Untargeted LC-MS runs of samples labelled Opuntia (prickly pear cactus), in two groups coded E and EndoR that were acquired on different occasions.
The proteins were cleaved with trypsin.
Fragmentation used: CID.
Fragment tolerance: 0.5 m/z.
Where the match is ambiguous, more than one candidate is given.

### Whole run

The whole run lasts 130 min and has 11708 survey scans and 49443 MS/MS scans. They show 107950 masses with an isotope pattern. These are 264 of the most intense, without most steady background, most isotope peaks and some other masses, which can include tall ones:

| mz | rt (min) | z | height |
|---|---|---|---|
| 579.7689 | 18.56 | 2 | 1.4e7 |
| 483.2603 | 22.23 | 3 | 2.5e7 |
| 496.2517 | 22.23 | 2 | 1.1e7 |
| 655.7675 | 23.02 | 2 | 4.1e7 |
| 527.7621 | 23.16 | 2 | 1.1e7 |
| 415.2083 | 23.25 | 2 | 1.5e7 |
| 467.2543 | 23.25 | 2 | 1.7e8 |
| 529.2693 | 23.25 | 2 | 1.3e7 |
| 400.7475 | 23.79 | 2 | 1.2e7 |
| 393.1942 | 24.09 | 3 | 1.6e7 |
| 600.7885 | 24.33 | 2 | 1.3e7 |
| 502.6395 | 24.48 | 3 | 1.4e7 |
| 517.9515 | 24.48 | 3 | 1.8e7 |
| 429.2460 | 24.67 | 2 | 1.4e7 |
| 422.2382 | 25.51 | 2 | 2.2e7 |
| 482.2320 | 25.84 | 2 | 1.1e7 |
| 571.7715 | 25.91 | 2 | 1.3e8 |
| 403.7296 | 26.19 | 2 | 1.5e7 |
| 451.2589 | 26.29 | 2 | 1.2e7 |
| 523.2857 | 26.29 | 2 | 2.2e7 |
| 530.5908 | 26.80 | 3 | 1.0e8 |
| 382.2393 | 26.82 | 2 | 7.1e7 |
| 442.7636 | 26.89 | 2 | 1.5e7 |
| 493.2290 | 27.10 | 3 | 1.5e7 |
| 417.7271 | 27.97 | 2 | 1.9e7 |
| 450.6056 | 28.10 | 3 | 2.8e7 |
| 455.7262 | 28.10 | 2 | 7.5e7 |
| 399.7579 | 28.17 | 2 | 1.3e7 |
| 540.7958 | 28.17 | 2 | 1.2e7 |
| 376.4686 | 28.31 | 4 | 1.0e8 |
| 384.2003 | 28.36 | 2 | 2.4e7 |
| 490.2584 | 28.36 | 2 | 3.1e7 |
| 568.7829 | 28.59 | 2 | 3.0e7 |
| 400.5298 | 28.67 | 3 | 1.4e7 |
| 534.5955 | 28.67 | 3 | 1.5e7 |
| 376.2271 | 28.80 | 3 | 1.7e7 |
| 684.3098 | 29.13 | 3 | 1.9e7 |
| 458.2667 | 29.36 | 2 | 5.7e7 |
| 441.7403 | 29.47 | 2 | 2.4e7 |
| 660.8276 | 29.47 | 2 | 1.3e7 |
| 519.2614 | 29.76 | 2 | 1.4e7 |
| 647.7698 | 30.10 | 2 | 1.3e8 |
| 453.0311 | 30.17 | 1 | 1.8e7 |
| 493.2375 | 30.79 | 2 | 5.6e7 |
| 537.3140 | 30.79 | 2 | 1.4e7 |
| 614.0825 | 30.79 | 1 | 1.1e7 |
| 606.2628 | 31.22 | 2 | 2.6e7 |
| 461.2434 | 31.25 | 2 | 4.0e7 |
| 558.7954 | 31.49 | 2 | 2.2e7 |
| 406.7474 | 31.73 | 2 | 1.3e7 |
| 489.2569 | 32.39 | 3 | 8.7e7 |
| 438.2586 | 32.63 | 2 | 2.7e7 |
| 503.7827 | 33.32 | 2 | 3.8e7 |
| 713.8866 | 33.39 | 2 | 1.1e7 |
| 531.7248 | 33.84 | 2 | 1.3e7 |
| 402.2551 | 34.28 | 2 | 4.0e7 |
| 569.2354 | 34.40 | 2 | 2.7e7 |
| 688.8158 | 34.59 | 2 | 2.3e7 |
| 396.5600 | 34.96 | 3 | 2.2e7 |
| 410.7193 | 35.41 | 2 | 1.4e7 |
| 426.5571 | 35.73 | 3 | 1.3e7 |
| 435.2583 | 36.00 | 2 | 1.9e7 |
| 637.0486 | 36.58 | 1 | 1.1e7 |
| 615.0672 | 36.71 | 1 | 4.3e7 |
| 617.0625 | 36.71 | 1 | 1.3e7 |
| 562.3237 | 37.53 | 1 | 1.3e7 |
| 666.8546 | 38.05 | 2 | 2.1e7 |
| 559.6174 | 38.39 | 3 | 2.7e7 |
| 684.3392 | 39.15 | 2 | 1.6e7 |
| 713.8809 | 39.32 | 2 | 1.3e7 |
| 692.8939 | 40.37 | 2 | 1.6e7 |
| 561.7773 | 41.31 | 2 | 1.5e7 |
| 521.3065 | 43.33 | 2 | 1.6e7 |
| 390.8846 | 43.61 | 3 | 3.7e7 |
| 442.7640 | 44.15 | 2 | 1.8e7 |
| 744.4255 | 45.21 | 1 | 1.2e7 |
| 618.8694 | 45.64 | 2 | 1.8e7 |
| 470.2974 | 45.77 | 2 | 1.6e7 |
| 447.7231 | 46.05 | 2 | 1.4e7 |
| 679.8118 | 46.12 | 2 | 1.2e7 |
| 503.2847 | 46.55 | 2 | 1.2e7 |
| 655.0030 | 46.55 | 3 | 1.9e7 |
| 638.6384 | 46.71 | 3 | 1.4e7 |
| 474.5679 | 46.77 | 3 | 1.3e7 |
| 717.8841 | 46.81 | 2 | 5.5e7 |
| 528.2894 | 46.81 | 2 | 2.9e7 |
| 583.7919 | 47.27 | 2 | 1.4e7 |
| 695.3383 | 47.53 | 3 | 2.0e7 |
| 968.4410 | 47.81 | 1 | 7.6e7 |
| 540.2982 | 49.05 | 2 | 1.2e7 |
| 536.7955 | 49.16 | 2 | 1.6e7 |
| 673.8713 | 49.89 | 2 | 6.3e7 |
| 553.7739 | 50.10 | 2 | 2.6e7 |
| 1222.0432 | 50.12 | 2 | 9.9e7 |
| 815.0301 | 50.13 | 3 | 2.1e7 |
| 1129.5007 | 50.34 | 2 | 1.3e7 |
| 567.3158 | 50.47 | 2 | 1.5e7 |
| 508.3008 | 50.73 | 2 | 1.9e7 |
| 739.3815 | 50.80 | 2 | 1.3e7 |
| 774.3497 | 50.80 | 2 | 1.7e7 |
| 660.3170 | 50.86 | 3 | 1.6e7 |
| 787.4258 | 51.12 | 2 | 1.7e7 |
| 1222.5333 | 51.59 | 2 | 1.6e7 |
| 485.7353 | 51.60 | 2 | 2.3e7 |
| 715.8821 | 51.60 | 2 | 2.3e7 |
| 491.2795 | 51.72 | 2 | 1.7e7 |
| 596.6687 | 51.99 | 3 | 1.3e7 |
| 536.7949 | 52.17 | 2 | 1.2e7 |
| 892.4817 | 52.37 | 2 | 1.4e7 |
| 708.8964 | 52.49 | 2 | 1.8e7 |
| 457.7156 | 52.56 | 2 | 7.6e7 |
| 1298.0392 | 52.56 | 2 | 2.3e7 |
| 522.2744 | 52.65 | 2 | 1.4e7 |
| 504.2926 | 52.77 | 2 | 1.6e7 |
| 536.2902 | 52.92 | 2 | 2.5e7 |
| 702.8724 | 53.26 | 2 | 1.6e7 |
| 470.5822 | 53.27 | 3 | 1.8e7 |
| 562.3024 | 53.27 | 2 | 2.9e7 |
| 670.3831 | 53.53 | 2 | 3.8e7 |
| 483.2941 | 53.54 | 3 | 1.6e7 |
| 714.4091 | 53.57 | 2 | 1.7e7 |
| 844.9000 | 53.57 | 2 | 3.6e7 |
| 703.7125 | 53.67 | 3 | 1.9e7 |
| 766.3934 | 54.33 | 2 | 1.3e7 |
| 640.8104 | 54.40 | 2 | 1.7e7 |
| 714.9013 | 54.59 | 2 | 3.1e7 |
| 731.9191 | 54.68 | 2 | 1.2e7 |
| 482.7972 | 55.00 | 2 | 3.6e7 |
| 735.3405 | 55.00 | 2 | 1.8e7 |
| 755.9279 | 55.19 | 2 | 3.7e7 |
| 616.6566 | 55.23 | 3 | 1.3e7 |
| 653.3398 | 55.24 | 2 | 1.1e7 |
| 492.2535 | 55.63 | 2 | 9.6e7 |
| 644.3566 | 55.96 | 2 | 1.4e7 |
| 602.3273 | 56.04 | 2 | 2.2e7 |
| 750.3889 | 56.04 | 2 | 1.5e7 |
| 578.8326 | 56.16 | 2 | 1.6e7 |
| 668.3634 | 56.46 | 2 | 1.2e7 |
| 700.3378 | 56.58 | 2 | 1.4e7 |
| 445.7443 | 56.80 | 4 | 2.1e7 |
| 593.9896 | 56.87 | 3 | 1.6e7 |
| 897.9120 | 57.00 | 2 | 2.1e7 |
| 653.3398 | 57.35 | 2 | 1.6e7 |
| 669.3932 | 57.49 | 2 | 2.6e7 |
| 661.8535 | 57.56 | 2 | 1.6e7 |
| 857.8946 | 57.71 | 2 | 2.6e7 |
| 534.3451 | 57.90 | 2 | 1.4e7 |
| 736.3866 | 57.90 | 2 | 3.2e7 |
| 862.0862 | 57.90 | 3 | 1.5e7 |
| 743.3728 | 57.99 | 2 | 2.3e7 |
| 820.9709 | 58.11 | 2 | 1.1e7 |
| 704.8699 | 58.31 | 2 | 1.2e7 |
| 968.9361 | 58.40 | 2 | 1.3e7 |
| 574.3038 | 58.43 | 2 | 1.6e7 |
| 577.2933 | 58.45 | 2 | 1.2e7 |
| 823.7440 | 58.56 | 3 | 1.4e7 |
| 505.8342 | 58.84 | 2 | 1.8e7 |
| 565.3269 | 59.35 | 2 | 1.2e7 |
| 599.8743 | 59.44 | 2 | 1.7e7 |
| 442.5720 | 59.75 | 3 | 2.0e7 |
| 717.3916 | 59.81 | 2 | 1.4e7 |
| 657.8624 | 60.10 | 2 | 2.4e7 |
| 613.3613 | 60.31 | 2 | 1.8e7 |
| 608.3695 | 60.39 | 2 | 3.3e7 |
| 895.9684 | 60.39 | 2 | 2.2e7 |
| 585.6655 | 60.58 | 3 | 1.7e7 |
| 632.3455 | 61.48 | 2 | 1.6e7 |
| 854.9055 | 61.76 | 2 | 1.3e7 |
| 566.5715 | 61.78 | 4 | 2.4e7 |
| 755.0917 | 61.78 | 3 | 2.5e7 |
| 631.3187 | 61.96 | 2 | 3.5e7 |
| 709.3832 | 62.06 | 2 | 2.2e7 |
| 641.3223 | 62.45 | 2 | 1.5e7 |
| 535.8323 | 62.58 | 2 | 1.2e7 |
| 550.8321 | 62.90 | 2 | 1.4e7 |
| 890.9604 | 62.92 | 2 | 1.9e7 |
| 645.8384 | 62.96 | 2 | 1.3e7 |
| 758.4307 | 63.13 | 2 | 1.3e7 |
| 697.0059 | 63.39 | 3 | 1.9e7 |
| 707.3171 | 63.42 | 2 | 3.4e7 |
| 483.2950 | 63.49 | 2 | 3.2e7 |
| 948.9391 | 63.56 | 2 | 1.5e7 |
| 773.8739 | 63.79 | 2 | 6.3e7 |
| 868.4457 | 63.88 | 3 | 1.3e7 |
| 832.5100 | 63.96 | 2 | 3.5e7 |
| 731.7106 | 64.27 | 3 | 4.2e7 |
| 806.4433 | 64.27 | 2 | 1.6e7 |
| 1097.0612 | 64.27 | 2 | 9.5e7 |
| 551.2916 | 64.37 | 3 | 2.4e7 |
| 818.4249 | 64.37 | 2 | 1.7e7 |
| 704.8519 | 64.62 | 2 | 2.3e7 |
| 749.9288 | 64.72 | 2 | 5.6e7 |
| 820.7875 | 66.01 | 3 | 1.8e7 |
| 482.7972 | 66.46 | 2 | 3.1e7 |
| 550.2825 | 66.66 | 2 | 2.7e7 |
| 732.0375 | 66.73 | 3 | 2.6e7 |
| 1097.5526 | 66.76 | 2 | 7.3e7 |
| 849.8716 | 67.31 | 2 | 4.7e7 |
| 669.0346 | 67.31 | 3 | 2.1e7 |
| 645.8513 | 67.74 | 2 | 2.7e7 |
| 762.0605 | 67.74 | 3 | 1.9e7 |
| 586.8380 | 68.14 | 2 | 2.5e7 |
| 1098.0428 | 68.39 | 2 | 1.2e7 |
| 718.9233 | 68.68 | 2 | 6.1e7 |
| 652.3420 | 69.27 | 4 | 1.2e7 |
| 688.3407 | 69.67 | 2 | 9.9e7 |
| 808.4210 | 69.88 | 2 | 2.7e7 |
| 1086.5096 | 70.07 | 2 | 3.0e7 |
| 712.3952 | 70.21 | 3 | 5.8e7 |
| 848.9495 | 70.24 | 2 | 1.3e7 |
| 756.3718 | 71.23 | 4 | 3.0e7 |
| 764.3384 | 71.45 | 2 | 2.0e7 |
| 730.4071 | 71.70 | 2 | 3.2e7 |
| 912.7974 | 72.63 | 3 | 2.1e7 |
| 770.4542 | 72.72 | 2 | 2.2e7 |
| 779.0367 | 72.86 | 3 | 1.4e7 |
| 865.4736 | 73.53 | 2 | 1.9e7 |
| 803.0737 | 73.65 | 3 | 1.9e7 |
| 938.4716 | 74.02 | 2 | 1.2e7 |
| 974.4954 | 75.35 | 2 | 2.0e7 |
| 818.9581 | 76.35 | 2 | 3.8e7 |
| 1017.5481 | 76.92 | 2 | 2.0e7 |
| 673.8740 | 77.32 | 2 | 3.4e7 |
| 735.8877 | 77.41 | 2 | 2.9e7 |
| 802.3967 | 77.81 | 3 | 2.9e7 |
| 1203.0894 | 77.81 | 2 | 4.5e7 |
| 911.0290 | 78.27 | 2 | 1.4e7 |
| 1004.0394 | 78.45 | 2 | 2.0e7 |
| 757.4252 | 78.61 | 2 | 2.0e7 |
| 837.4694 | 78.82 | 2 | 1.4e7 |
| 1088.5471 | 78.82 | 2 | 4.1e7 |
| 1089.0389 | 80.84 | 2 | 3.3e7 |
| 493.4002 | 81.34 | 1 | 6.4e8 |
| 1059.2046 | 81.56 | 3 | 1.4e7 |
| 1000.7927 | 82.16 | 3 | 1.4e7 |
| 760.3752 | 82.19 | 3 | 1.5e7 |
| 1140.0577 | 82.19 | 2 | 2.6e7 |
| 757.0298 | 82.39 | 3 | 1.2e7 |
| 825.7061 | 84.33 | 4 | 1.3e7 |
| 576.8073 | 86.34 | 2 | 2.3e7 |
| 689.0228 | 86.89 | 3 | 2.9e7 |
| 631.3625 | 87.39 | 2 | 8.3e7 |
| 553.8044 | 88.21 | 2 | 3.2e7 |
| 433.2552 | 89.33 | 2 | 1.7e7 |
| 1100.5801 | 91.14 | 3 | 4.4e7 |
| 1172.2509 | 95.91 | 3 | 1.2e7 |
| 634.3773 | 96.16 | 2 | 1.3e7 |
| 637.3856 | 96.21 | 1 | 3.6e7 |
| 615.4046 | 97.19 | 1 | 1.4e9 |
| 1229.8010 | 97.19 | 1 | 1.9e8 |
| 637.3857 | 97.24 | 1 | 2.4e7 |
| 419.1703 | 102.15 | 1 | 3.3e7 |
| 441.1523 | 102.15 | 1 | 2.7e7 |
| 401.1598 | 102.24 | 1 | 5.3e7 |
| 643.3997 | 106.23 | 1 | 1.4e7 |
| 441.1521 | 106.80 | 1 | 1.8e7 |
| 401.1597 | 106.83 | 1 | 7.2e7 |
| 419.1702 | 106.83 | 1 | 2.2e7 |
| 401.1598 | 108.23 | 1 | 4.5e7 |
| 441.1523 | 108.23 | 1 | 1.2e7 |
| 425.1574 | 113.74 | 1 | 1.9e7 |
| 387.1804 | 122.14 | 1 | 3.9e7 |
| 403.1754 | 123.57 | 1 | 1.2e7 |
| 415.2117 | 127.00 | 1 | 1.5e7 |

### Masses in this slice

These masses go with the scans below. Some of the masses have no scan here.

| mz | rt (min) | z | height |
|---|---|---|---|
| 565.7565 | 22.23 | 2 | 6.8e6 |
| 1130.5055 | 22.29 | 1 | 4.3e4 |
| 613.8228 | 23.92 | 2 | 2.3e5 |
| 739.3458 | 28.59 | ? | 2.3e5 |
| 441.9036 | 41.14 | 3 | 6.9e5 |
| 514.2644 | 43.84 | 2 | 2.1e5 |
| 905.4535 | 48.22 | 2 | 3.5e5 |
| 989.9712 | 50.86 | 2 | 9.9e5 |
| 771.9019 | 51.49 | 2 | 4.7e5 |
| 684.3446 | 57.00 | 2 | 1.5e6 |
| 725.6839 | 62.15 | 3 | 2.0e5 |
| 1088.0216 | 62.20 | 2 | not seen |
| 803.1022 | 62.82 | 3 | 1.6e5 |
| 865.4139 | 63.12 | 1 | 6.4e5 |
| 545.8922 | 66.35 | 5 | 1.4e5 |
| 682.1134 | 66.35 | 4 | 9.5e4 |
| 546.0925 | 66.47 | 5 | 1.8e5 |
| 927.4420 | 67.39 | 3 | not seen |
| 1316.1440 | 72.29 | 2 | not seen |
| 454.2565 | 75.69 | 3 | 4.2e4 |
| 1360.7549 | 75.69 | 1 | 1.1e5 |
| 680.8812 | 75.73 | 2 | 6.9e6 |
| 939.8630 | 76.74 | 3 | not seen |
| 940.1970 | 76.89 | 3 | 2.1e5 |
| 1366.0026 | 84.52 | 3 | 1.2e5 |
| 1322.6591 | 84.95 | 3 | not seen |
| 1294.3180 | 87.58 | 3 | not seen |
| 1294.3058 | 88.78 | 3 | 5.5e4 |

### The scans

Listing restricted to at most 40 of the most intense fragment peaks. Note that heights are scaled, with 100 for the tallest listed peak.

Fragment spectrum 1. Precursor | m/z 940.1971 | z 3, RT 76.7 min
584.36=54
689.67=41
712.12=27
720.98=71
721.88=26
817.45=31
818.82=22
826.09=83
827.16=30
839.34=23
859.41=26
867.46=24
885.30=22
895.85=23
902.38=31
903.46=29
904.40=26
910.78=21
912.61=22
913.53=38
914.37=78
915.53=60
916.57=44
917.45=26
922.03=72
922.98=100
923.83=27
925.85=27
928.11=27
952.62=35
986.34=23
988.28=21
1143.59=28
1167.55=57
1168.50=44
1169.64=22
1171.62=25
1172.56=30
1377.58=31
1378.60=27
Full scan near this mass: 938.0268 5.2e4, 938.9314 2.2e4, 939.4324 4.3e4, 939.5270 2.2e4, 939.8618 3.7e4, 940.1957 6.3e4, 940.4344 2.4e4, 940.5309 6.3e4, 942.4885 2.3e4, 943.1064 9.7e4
Potential peptides:
1. ILRPGLGITEMATSPLPGVPNAVWTVK as its M+1 isotope (strong, 90%)
Assignments:
- 817.45: y7
- 914.37: y8
- 1167.55: y11
- 584.36: y11^2+
- 1377.58: y13
- 689.67: y13^2+
- 818.82: y16^2+
- 902.38: y26^3+
- 720.98: b14^2+
- 826.09: b16^2+
- 952.62: b19^2+
- 1143.59: b23^2+
- 1168.50: y11 M+1
- 1378.60: y13 M+1

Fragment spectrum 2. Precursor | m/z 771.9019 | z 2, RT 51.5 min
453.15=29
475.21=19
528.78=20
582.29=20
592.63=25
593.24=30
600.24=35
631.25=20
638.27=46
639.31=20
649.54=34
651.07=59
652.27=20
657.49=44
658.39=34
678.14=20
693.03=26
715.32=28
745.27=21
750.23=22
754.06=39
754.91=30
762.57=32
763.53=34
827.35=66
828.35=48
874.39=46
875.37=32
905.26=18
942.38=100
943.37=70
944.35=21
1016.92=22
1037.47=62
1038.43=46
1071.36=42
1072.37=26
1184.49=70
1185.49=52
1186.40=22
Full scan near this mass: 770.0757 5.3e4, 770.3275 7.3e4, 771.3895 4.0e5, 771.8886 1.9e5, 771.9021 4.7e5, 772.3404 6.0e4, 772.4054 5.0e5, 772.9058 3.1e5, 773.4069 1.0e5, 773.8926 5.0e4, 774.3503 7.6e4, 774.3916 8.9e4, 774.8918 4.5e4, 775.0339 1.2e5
Potential peptides:
1. TGSIFYVHYTLGGK (very strong, 99%)
Assignments:
- 475.21: y5
- 638.27: y6
- 874.39: y8
- 1037.47: y9
- 1184.49: y10
- 593.24: y10^2+
- 649.54: y11^2+
- 693.03: y12^2+
- 905.26: b8
- 453.15: b8^2+
- 750.23: b7-H2O
- 762.57: p-H2O^2+
- 639.31: y6 M+1
- 875.37: y8 M+1
- 1038.43: y9 M+1
- 1185.49: y10 M+1

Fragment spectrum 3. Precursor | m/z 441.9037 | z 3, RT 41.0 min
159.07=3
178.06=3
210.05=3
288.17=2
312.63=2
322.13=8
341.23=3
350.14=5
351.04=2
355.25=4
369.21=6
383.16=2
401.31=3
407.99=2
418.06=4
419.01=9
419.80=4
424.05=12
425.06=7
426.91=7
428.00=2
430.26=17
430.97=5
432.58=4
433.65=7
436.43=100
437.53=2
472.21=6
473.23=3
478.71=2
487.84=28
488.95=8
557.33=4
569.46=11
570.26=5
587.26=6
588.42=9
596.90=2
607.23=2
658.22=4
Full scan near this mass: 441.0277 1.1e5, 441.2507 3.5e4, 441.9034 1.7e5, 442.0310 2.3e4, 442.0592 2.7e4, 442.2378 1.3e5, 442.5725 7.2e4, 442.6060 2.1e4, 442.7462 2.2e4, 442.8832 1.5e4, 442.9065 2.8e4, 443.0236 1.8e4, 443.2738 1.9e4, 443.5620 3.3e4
Potential peptides:
1. WYHHIDALLR (very strong, 99%)
Assignments:
- 288.17: y2
- 401.31: y3
- 472.21: y4
- 587.26: y5
- 419.01: y7^2+
- 487.84: y8^2+
- 569.46: y9^2+
- 350.14: b2
- 369.21: b5^2+
- 322.13: a2

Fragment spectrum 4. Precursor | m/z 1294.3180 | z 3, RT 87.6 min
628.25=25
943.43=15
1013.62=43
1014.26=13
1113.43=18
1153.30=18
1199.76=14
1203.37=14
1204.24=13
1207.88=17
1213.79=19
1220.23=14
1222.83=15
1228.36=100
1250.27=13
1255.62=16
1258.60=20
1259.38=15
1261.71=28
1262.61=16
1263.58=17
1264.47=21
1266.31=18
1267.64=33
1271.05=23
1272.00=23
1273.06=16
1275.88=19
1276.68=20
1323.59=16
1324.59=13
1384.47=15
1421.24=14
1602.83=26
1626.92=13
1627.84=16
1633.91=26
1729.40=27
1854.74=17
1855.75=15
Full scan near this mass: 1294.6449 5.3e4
Potential peptides:
1. KGEWLPGLASPAYLNGSLPGDNGFDPLGLAEDPENLR as its M+1 isotope (strong, 90%)
Assignments:
- 628.25: y5
- 943.43: y8
- 1113.43: y10
- 1323.59: y12
- 1013.62: y19^2+
- 1255.62: y24^2+
- 1421.24: y27^2+
- 1633.91: y32^2+
- 1384.47: b27^2+
- 1626.92: b32^2+
- 1854.74: y17-NH3 or b18
- 1324.59: y12 M+1

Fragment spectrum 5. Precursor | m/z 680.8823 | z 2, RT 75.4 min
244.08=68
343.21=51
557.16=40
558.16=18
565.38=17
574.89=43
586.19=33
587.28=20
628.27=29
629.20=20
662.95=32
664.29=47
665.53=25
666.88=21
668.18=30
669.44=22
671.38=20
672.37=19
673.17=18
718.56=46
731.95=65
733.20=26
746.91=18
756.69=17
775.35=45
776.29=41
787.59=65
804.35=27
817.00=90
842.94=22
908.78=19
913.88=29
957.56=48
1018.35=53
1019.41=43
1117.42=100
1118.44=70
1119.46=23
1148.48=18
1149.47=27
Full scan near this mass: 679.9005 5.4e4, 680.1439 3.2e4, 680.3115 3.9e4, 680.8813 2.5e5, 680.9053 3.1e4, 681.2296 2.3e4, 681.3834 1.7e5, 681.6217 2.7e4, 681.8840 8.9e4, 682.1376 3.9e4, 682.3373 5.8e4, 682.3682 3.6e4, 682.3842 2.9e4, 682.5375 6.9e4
Potential peptides:
1. IVMELFADVVPK (very strong, 99%)
Assignments:
- 244.08: y2
- 343.21: y3
- 557.16: y5
- 628.27: y6
- 775.35: y7
- 1148.48: y10
- 574.89: y10^2+
- 586.19: b5
- 733.20: b6
- 804.35: b7
- 1018.35: b9
- 1117.42: b10
- 558.16: y5 M+1
- 1019.41: b9 M+1
- 1118.44: b10 M+1

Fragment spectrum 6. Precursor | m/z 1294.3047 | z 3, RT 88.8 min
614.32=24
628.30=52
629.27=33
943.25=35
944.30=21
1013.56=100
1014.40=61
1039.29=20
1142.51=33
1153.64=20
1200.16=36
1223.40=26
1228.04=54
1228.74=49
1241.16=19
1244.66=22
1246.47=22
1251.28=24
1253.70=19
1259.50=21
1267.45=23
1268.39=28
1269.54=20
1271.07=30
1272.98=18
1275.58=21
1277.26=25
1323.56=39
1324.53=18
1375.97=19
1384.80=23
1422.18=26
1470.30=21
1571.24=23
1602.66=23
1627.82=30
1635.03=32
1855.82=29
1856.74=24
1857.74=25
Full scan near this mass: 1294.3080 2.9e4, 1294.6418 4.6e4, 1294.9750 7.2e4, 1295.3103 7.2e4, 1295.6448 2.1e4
Potential peptides:
1. KGEWLPGLASPAYLN(deam)GSLPGDNGFDPLGLAEDPENLR (very weak, 35%)
2. KGEWLPGLASPAYLNGSLPGDN(deam)GFDPLGLAEDPENLR (very weak, 10%)
Same sequence; the site is what is uncertain.
Assignments, assuming the first:
- 628.30: y5
- 943.25: y8
- 1323.56: y12
- 1013.56: y19^2+
- 1142.51: y22^2+
- 614.32: b5
- 1855.82: b18
- 1384.80: b27^2+
- 1039.29: b10 or y9-NH3
- 1271.07: b25-NH3^2+ or b25-H2O^2+
- 1375.97: b27-H2O^2+ or b27-NH3^2+
- 944.30: y8 M+1
- 1324.53: y12 M+1
- 1856.74: b18 M+1

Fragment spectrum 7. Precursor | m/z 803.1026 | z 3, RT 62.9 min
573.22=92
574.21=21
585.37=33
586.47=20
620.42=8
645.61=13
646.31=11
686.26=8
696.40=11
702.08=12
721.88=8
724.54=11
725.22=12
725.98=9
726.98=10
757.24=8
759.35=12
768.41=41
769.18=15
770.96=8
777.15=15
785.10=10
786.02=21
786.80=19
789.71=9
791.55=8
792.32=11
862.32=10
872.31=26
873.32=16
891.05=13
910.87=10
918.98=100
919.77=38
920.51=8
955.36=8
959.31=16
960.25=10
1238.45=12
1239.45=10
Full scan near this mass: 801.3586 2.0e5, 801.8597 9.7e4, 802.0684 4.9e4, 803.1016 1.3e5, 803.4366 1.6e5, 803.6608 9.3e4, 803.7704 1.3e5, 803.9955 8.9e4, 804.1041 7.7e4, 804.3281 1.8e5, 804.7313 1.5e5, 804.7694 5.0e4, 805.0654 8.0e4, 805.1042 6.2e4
Potential peptides:
1. VVLISGKEEPDAPLSPAMDAVIR (strong, 90%)
Assignments:
- 573.22: y5
- 872.31: y8
- 959.31: y9
- 585.37: y11^2+
- 726.98: y14^2+
- 791.55: y15^2+
- 955.36: b9
- 1238.45: b12
- 725.22: b14^2+
- 768.41: b15^2+
- 686.26: y6-H2O
- 757.24: y7-H2O
- 759.35: b15-H2O^2+
- 574.21: y5 M+1
- 873.32: y8 M+1
- 960.25: y9 M+1
- 1239.45: b12 M+1

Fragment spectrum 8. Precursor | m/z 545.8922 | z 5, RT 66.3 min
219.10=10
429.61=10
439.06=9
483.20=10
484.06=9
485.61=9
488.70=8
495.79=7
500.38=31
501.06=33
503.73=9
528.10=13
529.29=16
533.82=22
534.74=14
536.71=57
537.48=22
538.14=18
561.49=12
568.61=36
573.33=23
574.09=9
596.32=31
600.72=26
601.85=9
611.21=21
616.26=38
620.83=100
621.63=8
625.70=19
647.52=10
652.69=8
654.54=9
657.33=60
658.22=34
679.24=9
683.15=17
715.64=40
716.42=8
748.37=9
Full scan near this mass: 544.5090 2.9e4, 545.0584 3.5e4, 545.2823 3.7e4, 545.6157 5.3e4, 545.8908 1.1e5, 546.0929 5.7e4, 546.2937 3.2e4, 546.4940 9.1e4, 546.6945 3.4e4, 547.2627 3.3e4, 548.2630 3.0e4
Potential peptides:
1. VFVHVPSEISAHEVEEIGVEHLLR (strong, 90%)
Assignments:
- 647.52: y11^2+
- 611.21: y16^3+
- 683.15: y18^3+
- 715.64: y19^3+
- 483.20: b4
- 679.24: b6
- 652.69: b12^2+
- 495.79: b9-H2O^2+
- 219.10: a2

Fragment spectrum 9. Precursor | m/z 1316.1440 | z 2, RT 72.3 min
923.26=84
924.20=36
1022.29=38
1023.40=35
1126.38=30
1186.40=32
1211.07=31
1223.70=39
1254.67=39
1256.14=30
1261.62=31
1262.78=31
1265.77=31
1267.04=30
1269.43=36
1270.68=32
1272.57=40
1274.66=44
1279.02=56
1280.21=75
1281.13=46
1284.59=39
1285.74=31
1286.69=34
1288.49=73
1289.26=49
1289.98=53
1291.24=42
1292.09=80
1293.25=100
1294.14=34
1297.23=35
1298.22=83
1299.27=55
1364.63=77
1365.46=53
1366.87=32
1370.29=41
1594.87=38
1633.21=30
Potential peptides:
1. IASLVASPFSSSLANYVGGSGSGSGSDR as its M+1 isotope (weak, 55%)
Assignments:
- 923.26: y11
- 1022.29: y12
- 1370.29: y15
- 924.20: y11 M+1

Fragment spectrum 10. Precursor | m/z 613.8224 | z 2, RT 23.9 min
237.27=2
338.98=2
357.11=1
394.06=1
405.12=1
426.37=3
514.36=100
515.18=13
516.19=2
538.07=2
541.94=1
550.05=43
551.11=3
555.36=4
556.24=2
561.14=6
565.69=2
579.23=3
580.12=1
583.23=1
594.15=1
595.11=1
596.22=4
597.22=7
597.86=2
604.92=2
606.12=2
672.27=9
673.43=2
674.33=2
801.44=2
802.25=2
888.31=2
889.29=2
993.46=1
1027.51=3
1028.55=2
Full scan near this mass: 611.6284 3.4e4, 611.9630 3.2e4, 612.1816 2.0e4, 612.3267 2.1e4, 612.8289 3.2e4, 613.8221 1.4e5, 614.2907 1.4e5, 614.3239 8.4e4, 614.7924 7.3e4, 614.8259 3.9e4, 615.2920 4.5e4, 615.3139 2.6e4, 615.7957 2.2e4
Potential peptides:
1. GAPLSEGPTAQAK (strong, 90%)
Assignments:
- 672.27: y7
- 801.44: y8
- 888.31: y9
- 550.05: y11^2+
- 426.37: b5
- 555.36: b6
- 597.22: y6-H2O
- 604.92: p-H2O^2+
- 673.43: y7 M+1

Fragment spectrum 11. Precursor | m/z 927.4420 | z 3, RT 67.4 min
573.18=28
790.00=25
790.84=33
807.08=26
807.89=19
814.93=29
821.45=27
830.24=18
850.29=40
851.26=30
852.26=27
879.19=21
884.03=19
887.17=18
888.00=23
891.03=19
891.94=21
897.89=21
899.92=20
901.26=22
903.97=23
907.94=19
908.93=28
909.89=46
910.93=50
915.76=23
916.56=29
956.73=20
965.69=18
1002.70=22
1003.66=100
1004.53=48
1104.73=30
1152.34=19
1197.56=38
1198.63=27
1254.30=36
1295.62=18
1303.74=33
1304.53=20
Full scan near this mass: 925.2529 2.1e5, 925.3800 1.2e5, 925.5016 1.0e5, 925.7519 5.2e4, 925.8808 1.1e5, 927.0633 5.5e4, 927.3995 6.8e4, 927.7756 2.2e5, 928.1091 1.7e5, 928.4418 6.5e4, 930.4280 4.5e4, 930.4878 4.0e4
Potential peptides:
1. C(cam)GTALDHGVAAVGYGTENGVDYWIVR (strong, 90%)
Assignments:
- 573.18: y4
- 814.93: y14^2+
- 899.92: y16^2+
- 1152.34: b12
- 830.24: b17^2+
- 887.17: b18^2+
- 915.76: b19^2+
- 965.69: b20^2+
- 1104.73: b22^2+
- 1197.56: b23^2+
- 1254.30: b24^2+
- 1303.74: b25^2+
- 891.03: y16-H2O^2+
- 821.45: b17-H2O^2+ or y23^3+

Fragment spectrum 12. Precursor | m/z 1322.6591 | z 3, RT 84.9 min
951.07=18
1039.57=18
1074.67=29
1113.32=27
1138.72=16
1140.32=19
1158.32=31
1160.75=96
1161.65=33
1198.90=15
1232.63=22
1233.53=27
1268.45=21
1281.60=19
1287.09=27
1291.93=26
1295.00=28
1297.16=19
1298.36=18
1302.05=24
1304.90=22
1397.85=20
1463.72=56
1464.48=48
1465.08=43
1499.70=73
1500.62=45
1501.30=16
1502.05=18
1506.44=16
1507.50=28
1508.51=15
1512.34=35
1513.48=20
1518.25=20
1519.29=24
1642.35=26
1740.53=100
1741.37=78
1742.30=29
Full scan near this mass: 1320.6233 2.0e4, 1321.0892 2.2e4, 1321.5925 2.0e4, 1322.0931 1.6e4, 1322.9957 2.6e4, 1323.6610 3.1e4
Potential peptides:
1. GSEVIPVSQAAPFFANSDPDMPAAAVSAAQVHDWLLQK as its M+1 isotope (weak, 60%)
Assignments:
- 1074.67: y20^2+
- 1232.63: y23^2+
- 1463.72: y27^2+
- 1499.70: y28^2+
- 1642.35: y31^2+
- 1740.53: y33^2+
- 1160.75: y33^3+
- 1039.57: b11
- 1268.45: y24^2+ or y36-H2O^3+

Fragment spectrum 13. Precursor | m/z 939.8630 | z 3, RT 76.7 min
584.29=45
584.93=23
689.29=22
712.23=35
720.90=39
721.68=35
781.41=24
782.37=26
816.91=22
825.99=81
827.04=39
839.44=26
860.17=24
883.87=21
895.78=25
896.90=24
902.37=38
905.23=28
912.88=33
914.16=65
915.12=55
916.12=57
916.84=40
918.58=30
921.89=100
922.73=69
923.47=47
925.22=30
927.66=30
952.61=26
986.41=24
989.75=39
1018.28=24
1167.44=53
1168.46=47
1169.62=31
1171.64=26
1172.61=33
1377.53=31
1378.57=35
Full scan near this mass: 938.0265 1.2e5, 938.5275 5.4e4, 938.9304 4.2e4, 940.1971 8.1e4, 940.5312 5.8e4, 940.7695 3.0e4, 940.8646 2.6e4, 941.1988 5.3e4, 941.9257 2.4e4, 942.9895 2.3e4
Potential peptides:
1. ILRPGLGITEMATSPLPGVPNAVWTVK (weak, 60%)
Assignments:
- 914.16: y8
- 1167.44: y11
- 584.29: y11^2+
- 1377.53: y13
- 720.90: b14^2+
- 825.99: b16^2+
- 952.61: b19^2+
- 816.91: b16-H2O^2+
- 689.29: y13^2+ or b7-H2O
- 1168.46: y11 M+1

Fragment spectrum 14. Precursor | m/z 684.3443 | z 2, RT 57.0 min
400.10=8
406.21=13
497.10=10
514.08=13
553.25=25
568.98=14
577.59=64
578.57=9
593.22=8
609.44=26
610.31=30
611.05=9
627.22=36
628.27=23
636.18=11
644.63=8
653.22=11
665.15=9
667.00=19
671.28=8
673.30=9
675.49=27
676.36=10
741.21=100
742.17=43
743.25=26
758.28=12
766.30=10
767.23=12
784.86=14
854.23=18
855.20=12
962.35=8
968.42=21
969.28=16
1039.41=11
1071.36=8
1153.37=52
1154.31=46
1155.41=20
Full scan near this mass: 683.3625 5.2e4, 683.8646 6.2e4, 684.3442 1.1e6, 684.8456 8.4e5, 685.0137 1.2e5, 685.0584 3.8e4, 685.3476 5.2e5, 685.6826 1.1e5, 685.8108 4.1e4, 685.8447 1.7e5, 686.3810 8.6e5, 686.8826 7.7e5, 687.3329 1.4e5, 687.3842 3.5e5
Potential peptides:
1. TINANIGMFGAMK (very strong, 99%)
Assignments:
- 406.21: y4
- 553.25: y5
- 741.21: y7
- 854.23: y8
- 968.42: y9
- 1039.41: y10
- 1153.37: y11
- 577.59: y11^2+
- 400.10: b4
- 514.08: b5
- 627.22: b6
- 962.35: b9
- 497.10: b5-NH3
- 610.31: b6-NH3
- 675.49: p-H2O^2+
- 742.17: y7 M+1
- 855.20: y8 M+1
- 969.28: y9 M+1
- 1154.31: y11 M+1

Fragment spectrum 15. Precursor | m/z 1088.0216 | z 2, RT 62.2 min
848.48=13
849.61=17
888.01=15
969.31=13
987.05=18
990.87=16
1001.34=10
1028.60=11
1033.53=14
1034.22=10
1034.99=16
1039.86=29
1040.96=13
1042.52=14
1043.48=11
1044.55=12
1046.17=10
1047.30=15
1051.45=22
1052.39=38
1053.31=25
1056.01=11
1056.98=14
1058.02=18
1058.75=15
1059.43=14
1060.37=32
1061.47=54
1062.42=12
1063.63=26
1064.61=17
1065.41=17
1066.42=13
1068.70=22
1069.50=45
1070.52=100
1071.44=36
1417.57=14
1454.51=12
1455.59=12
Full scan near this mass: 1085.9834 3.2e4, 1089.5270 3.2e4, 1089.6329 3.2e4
Potential peptides:
1. SDKQYVWEAVADSSSYAIR (strong, 90%)
Assignments:
- 969.31: y9
- 1068.70: y10
- 1454.51: y13
- 987.05: y17^2+
- 1044.55: y18^2+
- 1455.59: y13 M+1

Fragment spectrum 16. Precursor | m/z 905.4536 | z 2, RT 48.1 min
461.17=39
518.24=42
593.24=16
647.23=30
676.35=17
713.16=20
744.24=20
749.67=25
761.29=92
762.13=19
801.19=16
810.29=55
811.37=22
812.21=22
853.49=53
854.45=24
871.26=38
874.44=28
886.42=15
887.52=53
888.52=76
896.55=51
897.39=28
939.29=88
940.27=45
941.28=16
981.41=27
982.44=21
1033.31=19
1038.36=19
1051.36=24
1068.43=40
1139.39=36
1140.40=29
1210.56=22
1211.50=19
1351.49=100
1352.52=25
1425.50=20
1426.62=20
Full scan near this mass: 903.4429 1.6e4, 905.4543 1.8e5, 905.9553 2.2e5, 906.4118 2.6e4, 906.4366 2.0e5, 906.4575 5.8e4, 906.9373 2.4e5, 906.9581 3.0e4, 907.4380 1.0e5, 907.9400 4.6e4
Potential peptides:
1. GITINTATVEYETQNR (very strong, 99%)
Assignments:
- 518.24: y4
- 647.23: y5
- 810.29: y6
- 939.29: y7
- 1038.36: y8
- 1139.39: y9
- 1210.56: y10
- 1425.50: y12
- 713.16: y12^2+
- 871.26: b9
- 853.49: b9-H2O
- 896.55: p-H2O^2+
- 811.37: y6 M+1
- 940.27: y7 M+1
- 1140.40: y9 M+1
- 1211.50: y10 M+1
- 1426.62: y12 M+1

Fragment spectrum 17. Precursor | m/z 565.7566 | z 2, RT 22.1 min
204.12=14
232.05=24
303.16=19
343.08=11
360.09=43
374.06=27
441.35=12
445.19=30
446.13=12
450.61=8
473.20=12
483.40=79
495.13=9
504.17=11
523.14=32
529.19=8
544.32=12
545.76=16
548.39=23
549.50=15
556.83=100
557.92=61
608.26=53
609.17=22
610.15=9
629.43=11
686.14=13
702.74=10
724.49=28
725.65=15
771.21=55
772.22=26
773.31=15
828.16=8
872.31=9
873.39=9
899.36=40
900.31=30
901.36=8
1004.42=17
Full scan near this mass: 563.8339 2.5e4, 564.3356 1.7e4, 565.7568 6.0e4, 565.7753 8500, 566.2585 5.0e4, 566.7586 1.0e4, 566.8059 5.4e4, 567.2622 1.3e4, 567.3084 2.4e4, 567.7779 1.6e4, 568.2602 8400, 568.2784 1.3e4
Potential peptides:
1. C(cam)AQYYAAGAR (very strong, 99%)
Assignments:
- 303.16: y3
- 374.06: y4
- 445.19: y5
- 608.26: y6
- 771.21: y7
- 899.36: y8
- 232.05: b2
- 360.09: b3
- 523.14: b4
- 686.14: b5
- 828.16: b7
- 343.08: b3-NH3
- 204.12: a2
- 495.13: a4
- 556.83: p-H2O^2+
- 446.13: y5 M+1
- 609.17: y6 M+1
- 772.22: y7 M+1

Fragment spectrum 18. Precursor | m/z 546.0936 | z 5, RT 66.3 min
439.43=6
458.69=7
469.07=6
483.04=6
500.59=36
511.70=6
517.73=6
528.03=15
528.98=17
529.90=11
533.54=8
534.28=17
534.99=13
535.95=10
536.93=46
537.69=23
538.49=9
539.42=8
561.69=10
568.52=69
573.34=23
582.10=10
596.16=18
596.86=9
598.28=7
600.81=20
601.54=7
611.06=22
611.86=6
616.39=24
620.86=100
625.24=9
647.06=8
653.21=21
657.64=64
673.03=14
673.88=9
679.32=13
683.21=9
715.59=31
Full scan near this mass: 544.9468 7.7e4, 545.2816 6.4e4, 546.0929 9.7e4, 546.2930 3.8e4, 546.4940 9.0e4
Potential peptides:
1. VFVHVPSEISAHEVEEIGVEHLLR as its M+1 isotope (weak, 40%)
Assignments:
- 715.59: y19^3+
- 679.32: b6

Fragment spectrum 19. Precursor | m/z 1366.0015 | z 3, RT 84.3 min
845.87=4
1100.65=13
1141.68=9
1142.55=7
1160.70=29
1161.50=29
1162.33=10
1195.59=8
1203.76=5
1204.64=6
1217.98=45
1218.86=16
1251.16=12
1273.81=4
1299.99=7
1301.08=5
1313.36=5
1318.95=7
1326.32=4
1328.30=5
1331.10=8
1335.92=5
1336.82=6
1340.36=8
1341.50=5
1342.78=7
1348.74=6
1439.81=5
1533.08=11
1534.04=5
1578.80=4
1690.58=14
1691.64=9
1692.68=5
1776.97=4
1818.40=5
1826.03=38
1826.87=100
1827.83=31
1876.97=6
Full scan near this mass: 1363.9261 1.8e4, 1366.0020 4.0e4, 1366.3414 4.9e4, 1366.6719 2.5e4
Potential peptides:
1. VVFVPNYNVSVAEMLIPGSELSQHISTAGMEASGTSNMK as its M+1 isotope (weak, 50%)
Assignments:
- 1160.70: y23^2+
- 1273.81: y25^2+
- 1826.03: y35^2+
- 1217.98: y35^3+
- 1141.68: y33-NH3^3+ or y33-H2O^3+

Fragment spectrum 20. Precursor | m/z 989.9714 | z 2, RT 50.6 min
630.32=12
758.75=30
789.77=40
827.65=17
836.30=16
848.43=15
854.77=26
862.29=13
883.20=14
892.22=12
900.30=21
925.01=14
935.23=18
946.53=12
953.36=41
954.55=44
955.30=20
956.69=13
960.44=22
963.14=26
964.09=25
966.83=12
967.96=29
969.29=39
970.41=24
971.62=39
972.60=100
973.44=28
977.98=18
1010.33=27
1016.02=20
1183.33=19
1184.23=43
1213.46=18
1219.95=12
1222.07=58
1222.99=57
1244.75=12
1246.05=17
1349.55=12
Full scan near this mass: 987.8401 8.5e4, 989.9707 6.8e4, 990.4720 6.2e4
Potential peptides:
1. LGIC(cam)GEHGGEPSSVAFFSK (weak, 60%)
Assignments:
- 969.29: y9
- 1349.55: y13
- 848.43: y16^2+
- 630.32: b6
- 1010.33: b10
- 970.41: y9 M+1

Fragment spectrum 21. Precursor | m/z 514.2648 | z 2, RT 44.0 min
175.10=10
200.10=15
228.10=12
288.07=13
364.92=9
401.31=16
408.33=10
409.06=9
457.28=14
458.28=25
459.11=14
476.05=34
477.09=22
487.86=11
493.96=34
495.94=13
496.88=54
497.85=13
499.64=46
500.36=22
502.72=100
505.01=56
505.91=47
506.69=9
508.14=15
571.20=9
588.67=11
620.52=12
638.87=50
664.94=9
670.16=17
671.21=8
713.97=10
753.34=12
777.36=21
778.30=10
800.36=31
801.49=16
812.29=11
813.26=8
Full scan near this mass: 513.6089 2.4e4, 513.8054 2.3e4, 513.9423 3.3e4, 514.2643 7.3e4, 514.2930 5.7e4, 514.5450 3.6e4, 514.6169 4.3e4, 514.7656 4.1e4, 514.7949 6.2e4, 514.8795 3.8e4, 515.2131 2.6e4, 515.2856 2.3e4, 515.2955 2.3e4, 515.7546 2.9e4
Potential peptides:
1. YSDNFIIR (weak, 60%)
Assignments:
- 175.10: y1
- 288.07: y2
- 401.31: y3
- 777.36: y6
- 505.01: p-H2O^2+
- 778.30: y6 M+1

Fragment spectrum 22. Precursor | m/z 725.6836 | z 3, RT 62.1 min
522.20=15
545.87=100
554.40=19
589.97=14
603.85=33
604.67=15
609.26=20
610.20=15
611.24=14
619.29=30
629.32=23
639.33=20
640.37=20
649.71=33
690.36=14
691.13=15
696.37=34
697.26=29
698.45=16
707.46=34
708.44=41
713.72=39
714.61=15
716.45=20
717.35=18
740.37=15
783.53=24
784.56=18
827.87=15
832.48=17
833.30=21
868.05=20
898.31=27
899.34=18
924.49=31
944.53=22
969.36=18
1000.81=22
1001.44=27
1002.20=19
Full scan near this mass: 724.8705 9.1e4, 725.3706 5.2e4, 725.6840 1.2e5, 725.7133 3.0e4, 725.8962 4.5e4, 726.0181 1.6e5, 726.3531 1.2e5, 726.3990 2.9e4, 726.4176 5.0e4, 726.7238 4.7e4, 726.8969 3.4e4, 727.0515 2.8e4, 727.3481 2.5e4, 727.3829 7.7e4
Potential peptides:
1. SDKQYVWEAVADSSSYAIR (very strong, 99%)
Assignments:
- 522.20: y4
- 609.26: y5
- 696.37: y6
- 898.31: y8
- 969.36: y9
- 554.40: b9^2+
- 603.85: b10^2+
- 639.33: b11^2+
- 740.37: b13^2+
- 944.53: b17^2+
- 1001.44: b18^2+
- 899.34: y8 M+1

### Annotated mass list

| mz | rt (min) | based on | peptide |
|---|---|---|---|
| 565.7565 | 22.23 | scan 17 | C(cam)AQYYAAGAR |
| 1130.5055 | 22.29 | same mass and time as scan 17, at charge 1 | C(cam)AQYYAAGAR |
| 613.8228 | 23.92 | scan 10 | GAPLSEGPTAQAK |
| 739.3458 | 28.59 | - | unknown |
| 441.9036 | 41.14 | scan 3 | WYHHIDALLR |
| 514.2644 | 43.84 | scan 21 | YSDNFIIR (uncertain) |
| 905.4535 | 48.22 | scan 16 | GITINTATVEYETQNR |
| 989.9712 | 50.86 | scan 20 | LGIC(cam)GEHGGEPSSVAFFSK (uncertain) |
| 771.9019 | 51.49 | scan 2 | TGSIFYVHYTLGGK |
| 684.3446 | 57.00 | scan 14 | TINANIGMFGAMK |
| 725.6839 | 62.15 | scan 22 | SDKQYVWEAVADSSSYAIR |
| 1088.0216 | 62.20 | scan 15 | SDKQYVWEAVADSSSYAIR |
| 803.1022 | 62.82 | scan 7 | VVLISGKEEPDAPLSPAMDAVIR |
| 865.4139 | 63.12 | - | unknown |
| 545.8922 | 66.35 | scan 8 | VFVHVPSEISAHEVEEIGVEHLLR |
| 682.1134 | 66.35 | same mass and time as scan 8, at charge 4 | VFVHVPSEISAHEVEEIGVEHLLR |
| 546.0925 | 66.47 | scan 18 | VFVHVPSEISAHEVEEIGVEHLLR as its M+1 isotope (only a guess) |
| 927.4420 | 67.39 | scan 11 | C(cam)GTALDHGVAAVGYGTENGVDYWIVR |
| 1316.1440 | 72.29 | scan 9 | IASLVASPFSSSLANYVGGSGSGSGSDR as its M+1 isotope (uncertain) |
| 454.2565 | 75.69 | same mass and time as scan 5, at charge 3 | IVMELFADVVPK |
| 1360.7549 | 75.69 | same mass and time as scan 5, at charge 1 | IVMELFADVVPK |
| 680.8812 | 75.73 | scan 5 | IVMELFADVVPK |
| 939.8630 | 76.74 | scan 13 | ILRPGLGITEMATSPLPGVPNAVWTVK (uncertain) |
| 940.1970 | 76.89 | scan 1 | ILRPGLGITEMATSPLPGVPNAVWTVK as its M+1 isotope |
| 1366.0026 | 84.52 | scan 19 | VVFVPNYNVSVAEMLIPGSELSQHISTAGMEASGTSNMK as its M+1 isotope (uncertain) |
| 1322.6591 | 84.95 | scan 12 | GSEVIPVSQAAPFFANSDPDMPAAAVSAAQVHDWLLQK as its M+1 isotope (uncertain) |
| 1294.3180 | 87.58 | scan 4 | KGEWLPGLASPAYLNGSLPGDNGFDPLGLAEDPENLR as its M+1 isotope |
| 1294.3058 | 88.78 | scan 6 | KGEWLPGLASPAYLN(deam)GSLPGDNGFDPLGLAEDPENLR (only a guess) |